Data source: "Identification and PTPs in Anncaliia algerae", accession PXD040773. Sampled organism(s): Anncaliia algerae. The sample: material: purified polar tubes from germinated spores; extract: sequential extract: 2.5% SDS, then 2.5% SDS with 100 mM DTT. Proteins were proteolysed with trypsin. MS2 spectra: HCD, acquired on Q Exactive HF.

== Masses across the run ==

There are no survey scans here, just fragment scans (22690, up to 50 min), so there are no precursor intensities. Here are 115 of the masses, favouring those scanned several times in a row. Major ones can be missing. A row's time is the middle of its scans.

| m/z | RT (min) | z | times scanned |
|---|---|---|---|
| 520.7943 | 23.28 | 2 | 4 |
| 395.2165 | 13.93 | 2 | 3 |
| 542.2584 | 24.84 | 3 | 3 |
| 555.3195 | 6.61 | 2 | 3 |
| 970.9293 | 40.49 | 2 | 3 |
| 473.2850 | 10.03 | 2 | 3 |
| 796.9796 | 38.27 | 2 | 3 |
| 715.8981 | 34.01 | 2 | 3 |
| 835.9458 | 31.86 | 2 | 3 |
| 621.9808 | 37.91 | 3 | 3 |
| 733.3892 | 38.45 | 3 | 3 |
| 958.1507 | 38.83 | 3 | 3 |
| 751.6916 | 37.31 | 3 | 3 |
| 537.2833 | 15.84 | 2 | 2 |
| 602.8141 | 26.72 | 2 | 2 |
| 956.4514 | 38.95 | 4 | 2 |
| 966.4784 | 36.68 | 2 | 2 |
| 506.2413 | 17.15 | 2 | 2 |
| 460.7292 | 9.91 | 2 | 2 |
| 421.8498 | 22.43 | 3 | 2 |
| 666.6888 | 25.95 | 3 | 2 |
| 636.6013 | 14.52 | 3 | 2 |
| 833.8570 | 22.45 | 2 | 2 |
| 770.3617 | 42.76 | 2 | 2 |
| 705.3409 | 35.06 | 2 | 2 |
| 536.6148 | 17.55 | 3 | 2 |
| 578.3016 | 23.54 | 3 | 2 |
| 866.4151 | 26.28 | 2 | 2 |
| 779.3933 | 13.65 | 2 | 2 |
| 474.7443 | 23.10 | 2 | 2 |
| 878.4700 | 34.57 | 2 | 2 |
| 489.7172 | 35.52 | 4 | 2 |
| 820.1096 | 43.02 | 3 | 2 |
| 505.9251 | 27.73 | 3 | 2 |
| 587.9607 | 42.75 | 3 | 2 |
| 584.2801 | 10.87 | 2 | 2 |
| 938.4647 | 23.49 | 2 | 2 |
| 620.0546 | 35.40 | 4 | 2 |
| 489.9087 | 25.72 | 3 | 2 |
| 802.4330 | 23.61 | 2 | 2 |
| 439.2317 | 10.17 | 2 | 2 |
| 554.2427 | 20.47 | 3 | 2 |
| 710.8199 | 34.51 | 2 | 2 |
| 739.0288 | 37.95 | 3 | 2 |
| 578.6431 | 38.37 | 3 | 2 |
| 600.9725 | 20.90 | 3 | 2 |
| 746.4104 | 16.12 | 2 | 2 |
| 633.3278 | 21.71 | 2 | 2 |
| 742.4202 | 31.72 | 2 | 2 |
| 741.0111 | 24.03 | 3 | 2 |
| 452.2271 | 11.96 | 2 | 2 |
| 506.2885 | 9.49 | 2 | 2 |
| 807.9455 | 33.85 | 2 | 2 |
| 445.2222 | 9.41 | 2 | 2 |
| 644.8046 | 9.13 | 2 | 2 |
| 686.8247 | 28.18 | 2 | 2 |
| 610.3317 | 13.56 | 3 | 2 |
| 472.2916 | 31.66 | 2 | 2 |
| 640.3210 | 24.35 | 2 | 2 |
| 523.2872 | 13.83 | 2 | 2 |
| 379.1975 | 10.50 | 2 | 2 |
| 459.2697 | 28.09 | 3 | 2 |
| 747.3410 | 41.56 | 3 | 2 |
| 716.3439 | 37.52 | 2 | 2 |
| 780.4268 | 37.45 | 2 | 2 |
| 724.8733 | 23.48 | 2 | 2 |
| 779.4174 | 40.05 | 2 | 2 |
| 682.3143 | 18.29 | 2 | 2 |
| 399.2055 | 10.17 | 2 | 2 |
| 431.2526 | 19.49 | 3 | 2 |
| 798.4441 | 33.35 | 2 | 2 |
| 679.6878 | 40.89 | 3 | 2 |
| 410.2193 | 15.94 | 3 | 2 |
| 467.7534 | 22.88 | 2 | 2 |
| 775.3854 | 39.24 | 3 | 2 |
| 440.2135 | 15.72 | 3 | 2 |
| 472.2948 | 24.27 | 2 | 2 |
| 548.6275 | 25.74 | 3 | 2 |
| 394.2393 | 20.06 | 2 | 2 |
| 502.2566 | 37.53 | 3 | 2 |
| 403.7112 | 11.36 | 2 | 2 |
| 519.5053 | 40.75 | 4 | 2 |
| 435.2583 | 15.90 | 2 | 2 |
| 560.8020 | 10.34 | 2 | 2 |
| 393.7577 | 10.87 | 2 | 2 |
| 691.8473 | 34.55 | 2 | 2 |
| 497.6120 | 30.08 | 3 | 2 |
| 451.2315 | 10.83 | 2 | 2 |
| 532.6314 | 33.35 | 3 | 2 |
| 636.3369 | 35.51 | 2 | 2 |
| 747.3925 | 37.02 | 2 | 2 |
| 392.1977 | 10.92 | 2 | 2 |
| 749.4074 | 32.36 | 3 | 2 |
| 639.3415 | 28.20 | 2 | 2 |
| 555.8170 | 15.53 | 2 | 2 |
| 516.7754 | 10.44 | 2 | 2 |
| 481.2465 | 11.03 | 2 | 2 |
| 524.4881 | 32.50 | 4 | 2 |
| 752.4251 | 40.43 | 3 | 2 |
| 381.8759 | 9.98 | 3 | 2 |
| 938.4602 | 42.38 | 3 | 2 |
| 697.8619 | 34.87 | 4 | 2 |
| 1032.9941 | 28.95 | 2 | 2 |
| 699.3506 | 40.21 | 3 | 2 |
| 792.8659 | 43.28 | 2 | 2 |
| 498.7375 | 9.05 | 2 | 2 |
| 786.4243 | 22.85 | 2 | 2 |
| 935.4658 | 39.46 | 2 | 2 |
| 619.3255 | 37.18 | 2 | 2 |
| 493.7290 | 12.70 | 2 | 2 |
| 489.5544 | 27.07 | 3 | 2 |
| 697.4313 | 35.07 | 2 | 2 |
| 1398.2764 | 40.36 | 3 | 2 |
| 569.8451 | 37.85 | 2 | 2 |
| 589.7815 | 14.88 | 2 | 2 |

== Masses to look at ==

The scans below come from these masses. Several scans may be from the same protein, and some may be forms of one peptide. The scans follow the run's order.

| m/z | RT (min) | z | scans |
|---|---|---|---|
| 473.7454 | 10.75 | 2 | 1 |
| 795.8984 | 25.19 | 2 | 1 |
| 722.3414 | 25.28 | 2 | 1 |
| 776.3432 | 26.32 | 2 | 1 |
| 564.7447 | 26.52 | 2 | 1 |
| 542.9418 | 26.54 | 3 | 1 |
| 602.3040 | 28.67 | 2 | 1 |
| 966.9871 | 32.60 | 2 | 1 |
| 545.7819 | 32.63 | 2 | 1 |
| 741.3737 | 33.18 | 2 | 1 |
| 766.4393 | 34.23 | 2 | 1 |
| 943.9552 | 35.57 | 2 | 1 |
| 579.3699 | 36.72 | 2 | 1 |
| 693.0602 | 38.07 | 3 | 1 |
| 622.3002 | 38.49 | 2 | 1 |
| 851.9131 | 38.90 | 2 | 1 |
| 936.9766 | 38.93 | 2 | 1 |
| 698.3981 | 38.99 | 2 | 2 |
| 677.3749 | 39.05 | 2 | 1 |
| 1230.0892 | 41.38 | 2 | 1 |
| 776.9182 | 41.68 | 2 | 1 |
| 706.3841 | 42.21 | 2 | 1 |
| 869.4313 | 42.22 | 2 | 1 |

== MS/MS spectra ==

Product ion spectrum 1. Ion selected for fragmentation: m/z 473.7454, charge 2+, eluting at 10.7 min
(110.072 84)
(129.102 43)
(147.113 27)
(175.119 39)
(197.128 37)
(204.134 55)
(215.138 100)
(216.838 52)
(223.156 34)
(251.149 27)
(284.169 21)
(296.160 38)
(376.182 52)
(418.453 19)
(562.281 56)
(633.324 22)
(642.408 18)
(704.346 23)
First choice: EIAASVGDGK (99%)
From: Core Histone H2A/H2B/H3 domain-containing protein (H312_03537, A0A059EVR0)
Interpreted peaks: 129.102 y1-H2O+ | 147.113 y1+ | 204.134 y2+ | 215.138 a2+ | 296.160 b3-H2O+ | 376.182 y4+ | 562.281 y6+ | 633.324 y7+ | 704.346 y8+

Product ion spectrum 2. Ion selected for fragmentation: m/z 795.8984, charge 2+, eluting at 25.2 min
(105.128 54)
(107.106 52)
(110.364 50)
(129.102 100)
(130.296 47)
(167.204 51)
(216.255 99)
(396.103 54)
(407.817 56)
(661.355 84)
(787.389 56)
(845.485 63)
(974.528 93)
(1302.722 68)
First choice: QC[Carbamidomethyl]ASGLEAINTIASR (90%)
From: acetyl-CoA C-acyltransferase (H312_02759, A0A059EYP2)
Interpreted peaks: 661.355 y6+ | 787.389 precursor-NH3++ | 845.485 y8+ | 974.528 y9+ | 1302.722 y13+

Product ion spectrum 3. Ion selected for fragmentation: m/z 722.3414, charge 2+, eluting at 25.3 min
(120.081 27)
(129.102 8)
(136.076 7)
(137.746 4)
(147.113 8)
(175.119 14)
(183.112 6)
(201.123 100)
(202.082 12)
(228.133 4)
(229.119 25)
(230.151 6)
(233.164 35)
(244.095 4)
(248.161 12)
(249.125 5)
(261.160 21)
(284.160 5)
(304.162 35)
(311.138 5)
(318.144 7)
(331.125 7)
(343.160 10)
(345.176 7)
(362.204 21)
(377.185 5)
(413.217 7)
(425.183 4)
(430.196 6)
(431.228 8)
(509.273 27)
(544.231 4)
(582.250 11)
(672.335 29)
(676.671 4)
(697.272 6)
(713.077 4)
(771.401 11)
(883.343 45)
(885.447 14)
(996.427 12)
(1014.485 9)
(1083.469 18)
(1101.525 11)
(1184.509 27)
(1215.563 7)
First choice: DLNSENVYFNTK (99%)
From: GOLD domain-containing protein (H312_01360, A0A059F2J2)
Interpreted peaks: 120.081 immonium F | 129.102 y1-H2O+ | 136.076 immonium Y | 147.113 y1+ | 201.123 a2+ | 202.082 int(NS) | 228.133 int(LN) | 229.119 b2+ | 230.151 y2-H2O+ | 244.095 int(EN) | 248.161 y2+ | 311.138 int(YF) | 331.125 int(NSE) | 343.160 b3+ | 345.176 y3-NH3+ | 362.204 y3+ | 377.185 int(NVY) | 425.183 int(YFN) | 430.196 b4+ | 509.273 y4+ | 672.335 y5+ | 771.401 y6+ | 885.447 y7+ | 1014.485 y8+ | 1101.525 y9+ | 1215.563 y10+

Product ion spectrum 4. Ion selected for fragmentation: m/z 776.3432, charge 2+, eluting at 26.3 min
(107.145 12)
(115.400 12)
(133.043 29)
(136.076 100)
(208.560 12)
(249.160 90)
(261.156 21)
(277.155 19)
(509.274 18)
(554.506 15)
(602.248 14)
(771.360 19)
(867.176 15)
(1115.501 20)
First choice: YLC[Carbamidomethyl]DTQFDTFNK (90%)
From: GOLD domain-containing protein (H312_01360, A0A059F2J2)
Interpreted peaks: 133.043 immonium C(cam) | 136.076 immonium Y | 249.160 a2+ | 261.156 y2+ | 277.155 b2+ | 509.274 y4+ | 771.360 y6+ | 1115.501 y9+

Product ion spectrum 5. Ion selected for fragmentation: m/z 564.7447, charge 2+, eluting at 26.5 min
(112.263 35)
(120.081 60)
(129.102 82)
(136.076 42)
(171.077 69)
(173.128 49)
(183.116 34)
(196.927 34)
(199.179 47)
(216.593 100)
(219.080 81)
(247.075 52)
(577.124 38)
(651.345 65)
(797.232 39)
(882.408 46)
First choice: DMAC[Carbamidomethyl]DTFLR (90%)
From: Importin N-terminal domain-containing protein (H312_02335, A0A059EZI2)
Interpreted peaks: 120.081 immonium F | 219.080 a2+ | 247.075 b2+ | 651.345 y5+ | 882.408 y7+

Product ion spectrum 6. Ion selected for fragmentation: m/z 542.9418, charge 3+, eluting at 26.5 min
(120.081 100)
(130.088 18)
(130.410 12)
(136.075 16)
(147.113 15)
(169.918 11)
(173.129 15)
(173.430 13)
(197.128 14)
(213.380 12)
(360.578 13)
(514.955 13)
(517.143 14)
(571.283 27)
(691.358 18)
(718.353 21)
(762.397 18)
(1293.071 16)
First choice: RIDADFFASESQIK (90%)
From: acetyl-CoA C-acyltransferase (H312_02759, A0A059EYP2)
Interpreted peaks: 120.081 immonium F | 130.088 y1-NH3+ | 147.113 y1+ | 571.283 b5+ | 691.358 y6+ | 718.353 b6+ | 762.397 y7+

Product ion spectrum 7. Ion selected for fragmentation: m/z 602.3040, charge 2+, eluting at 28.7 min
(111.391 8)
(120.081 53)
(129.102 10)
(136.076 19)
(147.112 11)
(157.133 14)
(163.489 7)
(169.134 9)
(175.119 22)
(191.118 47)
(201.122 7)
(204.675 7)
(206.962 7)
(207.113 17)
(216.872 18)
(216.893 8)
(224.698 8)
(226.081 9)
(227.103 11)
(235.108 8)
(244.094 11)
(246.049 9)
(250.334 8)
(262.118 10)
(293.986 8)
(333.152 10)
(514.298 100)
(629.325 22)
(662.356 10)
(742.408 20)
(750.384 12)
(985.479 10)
First choice: AFNELDPLER (99%)
From: Importin N-terminal domain-containing protein (H312_02335, A0A059EZI2)
Interpreted peaks: 120.081 immonium F | 175.119 y1+ | 191.118 a2+ | 226.081 int(NE-H2O) | 244.094 int(NE) | 262.118 int(FN) | 333.152 b3+ | 514.298 y4+ | 629.325 y5+ | 742.408 y6+

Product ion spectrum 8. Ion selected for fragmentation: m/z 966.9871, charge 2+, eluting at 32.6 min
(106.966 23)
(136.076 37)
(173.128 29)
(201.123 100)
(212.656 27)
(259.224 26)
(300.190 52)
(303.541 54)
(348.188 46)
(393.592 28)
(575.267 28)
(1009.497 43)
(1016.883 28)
First choice: SLVYAYNIGDINYVNSK (90%)
From: PCI domain-containing protein (H312_01684, A0A059F1Q6)
Interpreted peaks: 136.076 immonium Y | 173.128 a2+ | 201.123 b2+ | 300.190 b3+ | 348.188 y3+ | 1009.497 y9+

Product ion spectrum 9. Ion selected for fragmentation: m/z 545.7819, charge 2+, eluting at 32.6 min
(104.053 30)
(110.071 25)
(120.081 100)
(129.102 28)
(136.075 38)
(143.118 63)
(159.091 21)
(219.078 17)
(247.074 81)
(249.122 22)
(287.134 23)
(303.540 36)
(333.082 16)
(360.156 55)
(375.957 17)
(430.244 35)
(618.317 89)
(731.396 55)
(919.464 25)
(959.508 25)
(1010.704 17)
First choice: MDLLSELNR (99%)
From: PCI domain-containing protein (H312_01684, A0A059F1Q6)
Interpreted peaks: 104.053 immonium M | 219.078 a2+ | 247.074 b2+ | 360.156 b3+ | 618.317 y5+ | 731.396 y6+ | 959.508 y8+

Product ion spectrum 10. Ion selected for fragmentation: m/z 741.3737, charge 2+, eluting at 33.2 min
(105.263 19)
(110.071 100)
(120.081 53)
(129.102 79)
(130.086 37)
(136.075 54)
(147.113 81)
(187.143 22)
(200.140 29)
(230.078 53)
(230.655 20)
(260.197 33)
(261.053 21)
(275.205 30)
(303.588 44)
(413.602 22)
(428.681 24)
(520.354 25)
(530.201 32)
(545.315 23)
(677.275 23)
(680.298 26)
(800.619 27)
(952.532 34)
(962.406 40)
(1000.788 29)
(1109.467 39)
First choice: DNYHFVGEFLIK (99%)
From: Importin N-terminal domain-containing protein (H312_02335, A0A059EZI2)
Interpreted peaks: 110.071 immonium H | 120.081 immonium F | 129.102 y1-H2O+ | 130.086 y1-NH3+ | 136.075 immonium Y | 147.113 y1+ | 230.078 b2+ | 260.197 y2+ | 520.354 y4+ | 530.201 b4+ | 545.315 y9++ | 677.275 b5+ | 952.532 y8+ | 962.406 b8+ | 1109.467 b9+

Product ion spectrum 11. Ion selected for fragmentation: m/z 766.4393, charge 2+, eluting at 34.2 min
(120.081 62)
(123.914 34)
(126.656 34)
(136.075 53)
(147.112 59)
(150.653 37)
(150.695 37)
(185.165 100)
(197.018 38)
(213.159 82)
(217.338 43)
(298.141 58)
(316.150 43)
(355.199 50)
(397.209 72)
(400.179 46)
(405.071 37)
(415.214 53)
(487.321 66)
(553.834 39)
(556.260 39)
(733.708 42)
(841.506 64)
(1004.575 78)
First choice: VIDSIYPSGIINLK (90%)
From: Uncharacterized protein (H312_01618, A0A059F100)
Interpreted peaks: 136.075 immonium Y | 147.112 y1+ | 185.165 a2+ | 213.159 b2+ | 298.141 int(IDS-H2O) | 316.150 int(IDS) | 397.209 b4-H2O+ | 415.214 b4+ | 487.321 y4+ | 841.506 y8+ | 1004.575 y9+

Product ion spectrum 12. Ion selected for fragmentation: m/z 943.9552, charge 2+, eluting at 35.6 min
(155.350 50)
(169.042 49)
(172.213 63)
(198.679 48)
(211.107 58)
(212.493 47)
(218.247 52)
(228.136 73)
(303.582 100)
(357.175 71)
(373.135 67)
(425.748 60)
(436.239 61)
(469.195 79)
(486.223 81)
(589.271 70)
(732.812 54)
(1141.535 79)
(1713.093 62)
First choice: LNEEIFEFSNDITTSK (90%)
From: Importin N-terminal domain-containing protein (H312_02335, A0A059EZI2)
Interpreted peaks: 211.107 b2-NH3+ | 228.136 b2+ | 357.175 b3+ | 373.135 int(NEE) | 436.239 y4+ | 469.195 b4-NH3+ | 486.223 b4+ | 1141.535 y10+

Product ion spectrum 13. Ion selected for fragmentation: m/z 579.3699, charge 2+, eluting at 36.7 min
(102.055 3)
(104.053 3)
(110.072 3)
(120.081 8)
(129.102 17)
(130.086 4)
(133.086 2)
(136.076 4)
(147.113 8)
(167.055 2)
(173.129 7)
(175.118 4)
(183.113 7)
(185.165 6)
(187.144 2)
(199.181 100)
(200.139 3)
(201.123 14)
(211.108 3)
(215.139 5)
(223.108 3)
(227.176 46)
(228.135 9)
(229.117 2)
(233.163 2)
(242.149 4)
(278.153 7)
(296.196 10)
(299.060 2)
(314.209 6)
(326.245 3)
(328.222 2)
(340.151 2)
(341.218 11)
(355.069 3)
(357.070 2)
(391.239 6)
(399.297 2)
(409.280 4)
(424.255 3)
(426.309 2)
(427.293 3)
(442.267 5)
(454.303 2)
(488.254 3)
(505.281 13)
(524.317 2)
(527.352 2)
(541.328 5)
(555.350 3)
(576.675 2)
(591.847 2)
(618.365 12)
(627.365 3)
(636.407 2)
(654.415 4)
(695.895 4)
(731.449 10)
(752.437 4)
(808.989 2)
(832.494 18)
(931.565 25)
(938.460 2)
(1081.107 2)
First choice: LIVTLINIMK (99%)
From: acetyl-CoA C-acyltransferase (H312_02759, A0A059EYP2)
Interpreted peaks: 104.053 immonium M | 129.102 y1-H2O+ | 130.086 y1-NH3+ | 147.113 y1+ | 173.129 int(VT-CO) | 183.113 int(VT-H2O) | 187.144 int(TL-CO) | 199.181 a2+ | 200.139 int(IN-CO) | 201.123 int(VT) | 215.139 int(TL) | 227.176 b2+ | 228.135 int(IN) | 278.153 y2+ | 296.196 int(IVT-H2O) | 314.209 int(IVT) | 326.245 b3+ | 328.222 int(TLI) | 341.218 int(LIN) | 391.239 y3+ | 399.297 a4+ | 409.280 b4-H2O+ | 427.293 b4+ | 442.267 int(TLIN) | 454.303 int(LINI) | 488.254 y4-NH3+ | 505.281 y4+ | 618.365 y5+ | 731.449 y6+ | 832.494 y7+ | 931.565 y8+

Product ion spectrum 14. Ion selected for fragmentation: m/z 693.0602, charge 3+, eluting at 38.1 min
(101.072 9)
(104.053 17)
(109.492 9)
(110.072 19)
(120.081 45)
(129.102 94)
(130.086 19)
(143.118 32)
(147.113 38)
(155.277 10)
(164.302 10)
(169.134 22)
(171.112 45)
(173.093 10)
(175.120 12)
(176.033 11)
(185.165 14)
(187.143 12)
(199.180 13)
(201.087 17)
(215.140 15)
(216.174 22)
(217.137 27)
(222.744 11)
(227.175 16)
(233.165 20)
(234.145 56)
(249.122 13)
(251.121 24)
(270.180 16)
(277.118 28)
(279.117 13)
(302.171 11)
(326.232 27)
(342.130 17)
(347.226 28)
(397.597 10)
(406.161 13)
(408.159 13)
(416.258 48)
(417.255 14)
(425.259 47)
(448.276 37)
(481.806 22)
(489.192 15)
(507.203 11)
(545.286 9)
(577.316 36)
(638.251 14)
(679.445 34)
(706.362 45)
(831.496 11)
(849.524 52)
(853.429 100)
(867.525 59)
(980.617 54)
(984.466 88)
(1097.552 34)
First choice: VAVKPAISTLIMFEETLSK (99%)
From: GOLD domain-containing protein (H312_01360, A0A059F2J2)
Interpreted peaks: 104.053 immonium M | 120.081 immonium F | 129.102 y1-H2O+ | 130.086 y1-NH3+ | 143.118 a2+ | 147.113 y1+ | 171.112 b2+ | 187.143 int(TL-CO) | 199.180 int(LI-CO) | 215.140 int(TL) | 227.175 int(LI) | 234.145 y2+ | 249.122 int(FE-CO) | 251.121 int(MF-CO) | 270.180 b3+ | 277.118 int(FE) | 279.117 int(MF) | 302.171 int(IST) | 347.226 y3+ | 406.161 int(FEE) | 408.159 int(MFE) | 425.259 b9-H2O++ | 448.276 y4+ | 481.806 b10-H2O++ | 507.203 int(FEET) | 577.316 y5+ | 679.445 b7+ | 706.362 y6+ | 849.524 b9-H2O+ | 853.429 y7+ | 867.525 b9+ | 980.617 b10+ | 984.466 y8+ | 1097.552 y9+

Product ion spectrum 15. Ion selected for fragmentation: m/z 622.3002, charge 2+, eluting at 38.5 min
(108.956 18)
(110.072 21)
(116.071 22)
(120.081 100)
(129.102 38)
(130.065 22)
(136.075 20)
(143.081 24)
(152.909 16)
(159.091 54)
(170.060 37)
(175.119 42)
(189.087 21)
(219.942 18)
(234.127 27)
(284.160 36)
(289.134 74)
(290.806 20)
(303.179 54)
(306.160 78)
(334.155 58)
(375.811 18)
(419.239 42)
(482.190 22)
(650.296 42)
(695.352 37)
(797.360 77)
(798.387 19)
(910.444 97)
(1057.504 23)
First choice: WFLFSMEQR (99%)
From: Importin N-terminal domain-containing protein (H312_02335, A0A059EZI2)
Interpreted peaks: 120.081 immonium F | 159.091 immonium W | 175.119 y1+ | 303.179 y2+ | 306.160 a2+ | 334.155 b2+ | 419.239 a3+ | 650.296 y5+ | 797.360 y6+ | 910.444 y7+ | 1057.504 y8+

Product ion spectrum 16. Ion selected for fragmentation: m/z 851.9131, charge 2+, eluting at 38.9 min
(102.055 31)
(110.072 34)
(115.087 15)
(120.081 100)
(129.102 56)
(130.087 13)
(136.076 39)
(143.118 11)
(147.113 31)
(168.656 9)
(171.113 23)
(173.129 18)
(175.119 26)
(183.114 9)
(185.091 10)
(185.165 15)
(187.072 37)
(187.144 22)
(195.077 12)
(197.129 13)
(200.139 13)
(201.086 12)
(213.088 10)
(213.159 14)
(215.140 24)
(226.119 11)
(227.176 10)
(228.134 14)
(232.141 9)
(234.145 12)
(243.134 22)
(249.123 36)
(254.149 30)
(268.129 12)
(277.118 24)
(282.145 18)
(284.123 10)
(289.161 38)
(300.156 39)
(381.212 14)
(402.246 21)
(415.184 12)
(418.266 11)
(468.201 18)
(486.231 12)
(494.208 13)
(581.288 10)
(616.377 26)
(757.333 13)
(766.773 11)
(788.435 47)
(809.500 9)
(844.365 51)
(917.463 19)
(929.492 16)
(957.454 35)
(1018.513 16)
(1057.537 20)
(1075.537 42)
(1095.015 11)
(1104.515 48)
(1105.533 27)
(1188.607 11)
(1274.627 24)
First choice: EGLEGLFISSSDSFSK (99%)
From: Uncharacterized protein (H312_01618, A0A059F100)
Interpreted peaks: 102.055 a1+ | 120.081 immonium F | 129.102 y1-H2O+ | 130.087 y1-NH3+ | 147.113 y1+ | 187.072 b2+ | 234.145 y2+ | 282.145 b3-H2O+ | 300.156 b3+ | 381.212 y3+ | 468.201 b5-H2O+ | 581.288 b6-H2O+ | 757.333 y7+ | 844.365 y8+ | 957.454 y9+ | 1104.515 y10+ | 1274.627 y12+

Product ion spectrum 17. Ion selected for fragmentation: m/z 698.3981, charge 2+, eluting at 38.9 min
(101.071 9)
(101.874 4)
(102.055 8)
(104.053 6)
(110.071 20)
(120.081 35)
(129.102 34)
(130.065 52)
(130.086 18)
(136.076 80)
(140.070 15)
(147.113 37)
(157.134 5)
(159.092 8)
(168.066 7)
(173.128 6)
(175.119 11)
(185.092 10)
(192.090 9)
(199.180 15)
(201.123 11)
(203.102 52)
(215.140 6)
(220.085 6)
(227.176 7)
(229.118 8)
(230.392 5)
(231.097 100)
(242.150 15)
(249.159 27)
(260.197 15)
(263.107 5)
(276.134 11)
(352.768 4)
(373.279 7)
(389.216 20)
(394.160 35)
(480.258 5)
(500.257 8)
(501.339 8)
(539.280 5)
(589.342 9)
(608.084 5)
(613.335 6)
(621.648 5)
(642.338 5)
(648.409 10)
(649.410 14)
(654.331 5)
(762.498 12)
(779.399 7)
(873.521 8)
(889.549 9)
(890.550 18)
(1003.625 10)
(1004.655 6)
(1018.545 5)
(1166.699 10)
First choice: TEYIQIFQLIK (99%)
From: Importin N-terminal domain-containing protein (H312_02335, A0A059EZI2)
Interpreted peaks: 101.071 immonium Q | 102.055 immonium E | 120.081 immonium F | 129.102 y1-H2O+ | 130.086 y1-NH3+ | 136.076 immonium Y | 147.113 y1+ | 199.180 int(LI-CO) | 203.102 a2+ | 227.176 int(LI) | 231.097 b2+ | 242.150 int(IQ) | 260.197 y2+ | 276.134 int(FQ) | 373.279 y3+ | 389.216 int(QIF) | 394.160 b3+ | 501.339 y4+ | 648.409 y5+ | 889.549 y7+

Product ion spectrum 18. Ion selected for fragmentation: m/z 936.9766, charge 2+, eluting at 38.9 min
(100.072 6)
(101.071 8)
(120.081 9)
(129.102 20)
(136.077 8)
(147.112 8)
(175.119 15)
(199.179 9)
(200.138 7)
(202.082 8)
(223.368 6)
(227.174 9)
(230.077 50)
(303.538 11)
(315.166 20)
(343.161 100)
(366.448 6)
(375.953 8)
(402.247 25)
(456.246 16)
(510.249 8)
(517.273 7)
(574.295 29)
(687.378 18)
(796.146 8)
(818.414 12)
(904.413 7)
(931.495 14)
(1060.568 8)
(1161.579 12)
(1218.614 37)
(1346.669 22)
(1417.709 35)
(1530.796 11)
First choice: NDLLAQGTELMIGDNLR (99%)
From: Uncharacterized protein (H312_01519, A0A059F1F7)
Interpreted peaks: 101.071 immonium Q | 175.119 y1+ | 199.179 int(LL-CO) | 202.082 a2+ | 227.174 int(LL) | 230.077 b2+ | 315.166 a3+ | 343.161 b3+ | 402.247 y3+ | 456.246 b4+ | 510.249 b5-NH3+ | 517.273 y4+ | 574.295 y5+ | 687.378 y6+ | 818.414 y7+ | 931.495 y8+ | 1161.579 y10+ | 1218.614 y11+ | 1346.669 y12+ | 1417.709 y13+ | 1530.796 y14+

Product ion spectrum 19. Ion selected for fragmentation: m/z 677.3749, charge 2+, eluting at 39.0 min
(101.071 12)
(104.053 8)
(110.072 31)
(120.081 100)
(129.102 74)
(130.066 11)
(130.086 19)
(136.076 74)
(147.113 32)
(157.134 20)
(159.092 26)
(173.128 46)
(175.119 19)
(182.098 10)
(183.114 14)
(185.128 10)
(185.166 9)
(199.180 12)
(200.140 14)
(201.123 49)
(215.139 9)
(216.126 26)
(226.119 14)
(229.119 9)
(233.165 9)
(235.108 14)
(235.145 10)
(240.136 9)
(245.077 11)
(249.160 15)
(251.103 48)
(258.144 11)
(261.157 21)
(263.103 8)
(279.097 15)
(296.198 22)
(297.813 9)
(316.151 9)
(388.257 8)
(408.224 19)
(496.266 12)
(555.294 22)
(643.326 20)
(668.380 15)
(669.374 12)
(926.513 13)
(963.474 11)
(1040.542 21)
First choice: LSIADSVIFFNK (99%)
From: Uncharacterized protein (H312_03418, A0A059EVY8)
Interpreted peaks: 120.081 immonium F | 129.102 y1-H2O+ | 130.086 y1-NH3+ | 147.113 y1+ | 173.128 a2+ | 183.114 b2-H2O+ | 201.123 b2+ | 261.157 y2+ | 296.198 b3-H2O+ | 408.224 y3+ | 555.294 y4+ | 668.380 y5+ | 1040.542 y9+

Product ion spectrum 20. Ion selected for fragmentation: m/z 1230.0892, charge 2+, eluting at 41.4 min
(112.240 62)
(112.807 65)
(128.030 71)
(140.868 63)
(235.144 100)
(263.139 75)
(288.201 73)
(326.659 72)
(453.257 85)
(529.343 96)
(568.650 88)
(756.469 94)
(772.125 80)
First choice: VYEFGTNEDYQDELNILQLR (60%)
From: Importin N-terminal domain-containing protein (H312_02335, A0A059EZI2), if the peptide is right
Interpreted peaks: 235.144 a2+ | 263.139 b2+ | 288.201 y2+ | 529.343 y4+ | 756.469 y6+

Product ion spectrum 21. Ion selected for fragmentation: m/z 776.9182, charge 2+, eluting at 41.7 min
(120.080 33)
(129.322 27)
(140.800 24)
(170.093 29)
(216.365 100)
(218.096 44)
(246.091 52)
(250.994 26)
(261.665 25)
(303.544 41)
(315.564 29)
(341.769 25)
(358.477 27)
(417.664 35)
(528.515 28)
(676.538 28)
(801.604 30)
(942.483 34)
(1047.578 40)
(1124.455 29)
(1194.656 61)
First choice: NMIFGNIFTNIIR (90%)
From: Uncharacterized protein (H312_01519, A0A059F1F7)
Interpreted peaks: 120.080 immonium F | 218.096 a2+ | 246.091 b2+ | 1047.578 y9+ | 1194.656 y10+

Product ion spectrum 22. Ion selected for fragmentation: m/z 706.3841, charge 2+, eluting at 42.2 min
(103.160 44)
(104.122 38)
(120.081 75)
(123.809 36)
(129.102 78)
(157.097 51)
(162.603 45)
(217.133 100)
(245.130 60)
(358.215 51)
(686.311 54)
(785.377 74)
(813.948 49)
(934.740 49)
First choice: GVLPFLVDFYNK (90%)
From: Importin N-terminal domain-containing protein (H312_02335, A0A059EZI2)
Interpreted peaks: 120.081 immonium F | 129.102 a2+ | 157.097 b2+ | 217.133 int(PF-CO) | 245.130 int(PF) | 358.215 int(LPF) | 686.311 y5+ | 785.377 y6+

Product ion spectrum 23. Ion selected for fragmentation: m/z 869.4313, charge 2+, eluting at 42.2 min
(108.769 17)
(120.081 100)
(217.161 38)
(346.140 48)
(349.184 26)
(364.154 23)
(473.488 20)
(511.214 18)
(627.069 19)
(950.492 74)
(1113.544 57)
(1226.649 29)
First choice: ESFFIYPIYLDSSR via the M+1 peak (90%)
From: SRP19 protein (H312_02015, A0A059F0C7)
Interpreted peaks: 120.081 immonium F | 346.140 b3-H2O+ | 349.184 y3+ | 364.154 b3+ | 511.214 b4+ | 950.492 y8+ | 1113.544 y9+ | 1226.649 y10+

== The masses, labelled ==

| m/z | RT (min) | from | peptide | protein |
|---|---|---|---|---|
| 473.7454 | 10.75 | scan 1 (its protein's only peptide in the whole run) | EIAASVGDGK | Core Histone H2A/H2B/H3 domain-containing protein (A0A059EVR0) (rests on one peptide) |
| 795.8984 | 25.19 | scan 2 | QC[Carbamidomethyl]ASGLEAINTIASR | acetyl-CoA C-acyltransferase (A0A059EYP2) |
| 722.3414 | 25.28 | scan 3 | DLNSENVYFNTK | GOLD domain-containing protein (A0A059F2J2) |
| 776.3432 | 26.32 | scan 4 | YLC[Carbamidomethyl]DTQFDTFNK | GOLD domain-containing protein (A0A059F2J2) |
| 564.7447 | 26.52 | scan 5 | DMAC[Carbamidomethyl]DTFLR | Importin N-terminal domain-containing protein (A0A059EZI2) |
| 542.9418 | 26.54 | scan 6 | RIDADFFASESQIK | acetyl-CoA C-acyltransferase (A0A059EYP2) |
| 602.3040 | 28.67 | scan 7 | AFNELDPLER | Importin N-terminal domain-containing protein (A0A059EZI2) |
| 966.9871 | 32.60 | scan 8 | SLVYAYNIGDINYVNSK | PCI domain-containing protein (A0A059F1Q6) |
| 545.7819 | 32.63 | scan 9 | MDLLSELNR | PCI domain-containing protein (A0A059F1Q6) |
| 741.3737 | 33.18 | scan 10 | DNYHFVGEFLIK | Importin N-terminal domain-containing protein (A0A059EZI2) |
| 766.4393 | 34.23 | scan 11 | VIDSIYPSGIINLK | Uncharacterized protein (A0A059F100) |
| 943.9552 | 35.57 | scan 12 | LNEEIFEFSNDITTSK | Importin N-terminal domain-containing protein (A0A059EZI2) |
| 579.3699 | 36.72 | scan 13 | LIVTLINIMK | acetyl-CoA C-acyltransferase (A0A059EYP2) |
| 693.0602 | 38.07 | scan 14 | VAVKPAISTLIMFEETLSK | GOLD domain-containing protein (A0A059F2J2) |
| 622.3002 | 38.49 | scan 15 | WFLFSMEQR | Importin N-terminal domain-containing protein (A0A059EZI2) |
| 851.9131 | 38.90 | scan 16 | EGLEGLFISSSDSFSK | Uncharacterized protein (A0A059F100) |
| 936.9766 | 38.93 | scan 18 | NDLLAQGTELMIGDNLR | Uncharacterized protein (A0A059F1F7) |
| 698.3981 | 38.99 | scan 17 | TEYIQIFQLIK | Importin N-terminal domain-containing protein (A0A059EZI2) |
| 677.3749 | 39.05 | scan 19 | LSIADSVIFFNK | Uncharacterized protein (A0A059EVY8) |
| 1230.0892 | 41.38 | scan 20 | VYEFGTNEDYQDELNILQLR (uncertain) | Importin N-terminal domain-containing protein (A0A059EZI2), if the peptide is right |
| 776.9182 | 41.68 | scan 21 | NMIFGNIFTNIIR | Uncharacterized protein (A0A059F1F7) |
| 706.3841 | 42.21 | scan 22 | GVLPFLVDFYNK | Importin N-terminal domain-containing protein (A0A059EZI2) |
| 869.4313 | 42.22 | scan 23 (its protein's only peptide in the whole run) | ESFFIYPIYLDSSR via the M+1 peak | SRP19 protein (A0A059F0C7) (rests on one peptide) |

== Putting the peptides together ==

- Scans 2, 6 and 13: 3 peptides of acetyl-CoA C-acyltransferase (H312_02759, A0A059EYP2). These scans cover residues 88-102, 162-175 and 342-351 of its 377 residues.
- Scans 3, 4 and 14: 3 peptides of GOLD domain-containing protein (H312_01360, A0A059F2J2). These scans cover residues 51-62, 95-106 and 112-130 of its 188 residues.
- Scans 5, 7, 10, 12, 15, 17 and 22: 7 peptides of Importin N-terminal domain-containing protein (H312_02335, A0A059EZI2). These scans cover residues 79-87, 158-173, 183-193, 316-325, 580-588, 705-716 and 930-941 of its 1010 residues. Scan 20 may belong here too.
- Scans 8 and 9: 2 peptides of PCI domain-containing protein (H312_01684, A0A059F1Q6). These scans cover residues 1-9 and 203-219 of its 319 residues.
- Scans 11 and 16: 2 peptides of Uncharacterized protein (H312_01618, A0A059F100). These scans cover residues 748-761 and 3109-3124 of its 3183 residues.
- Scans 18 and 21: 2 peptides of Uncharacterized protein (H312_01519, A0A059F1F7). These scans cover residues 57-73 and 244-256 of its 277 residues.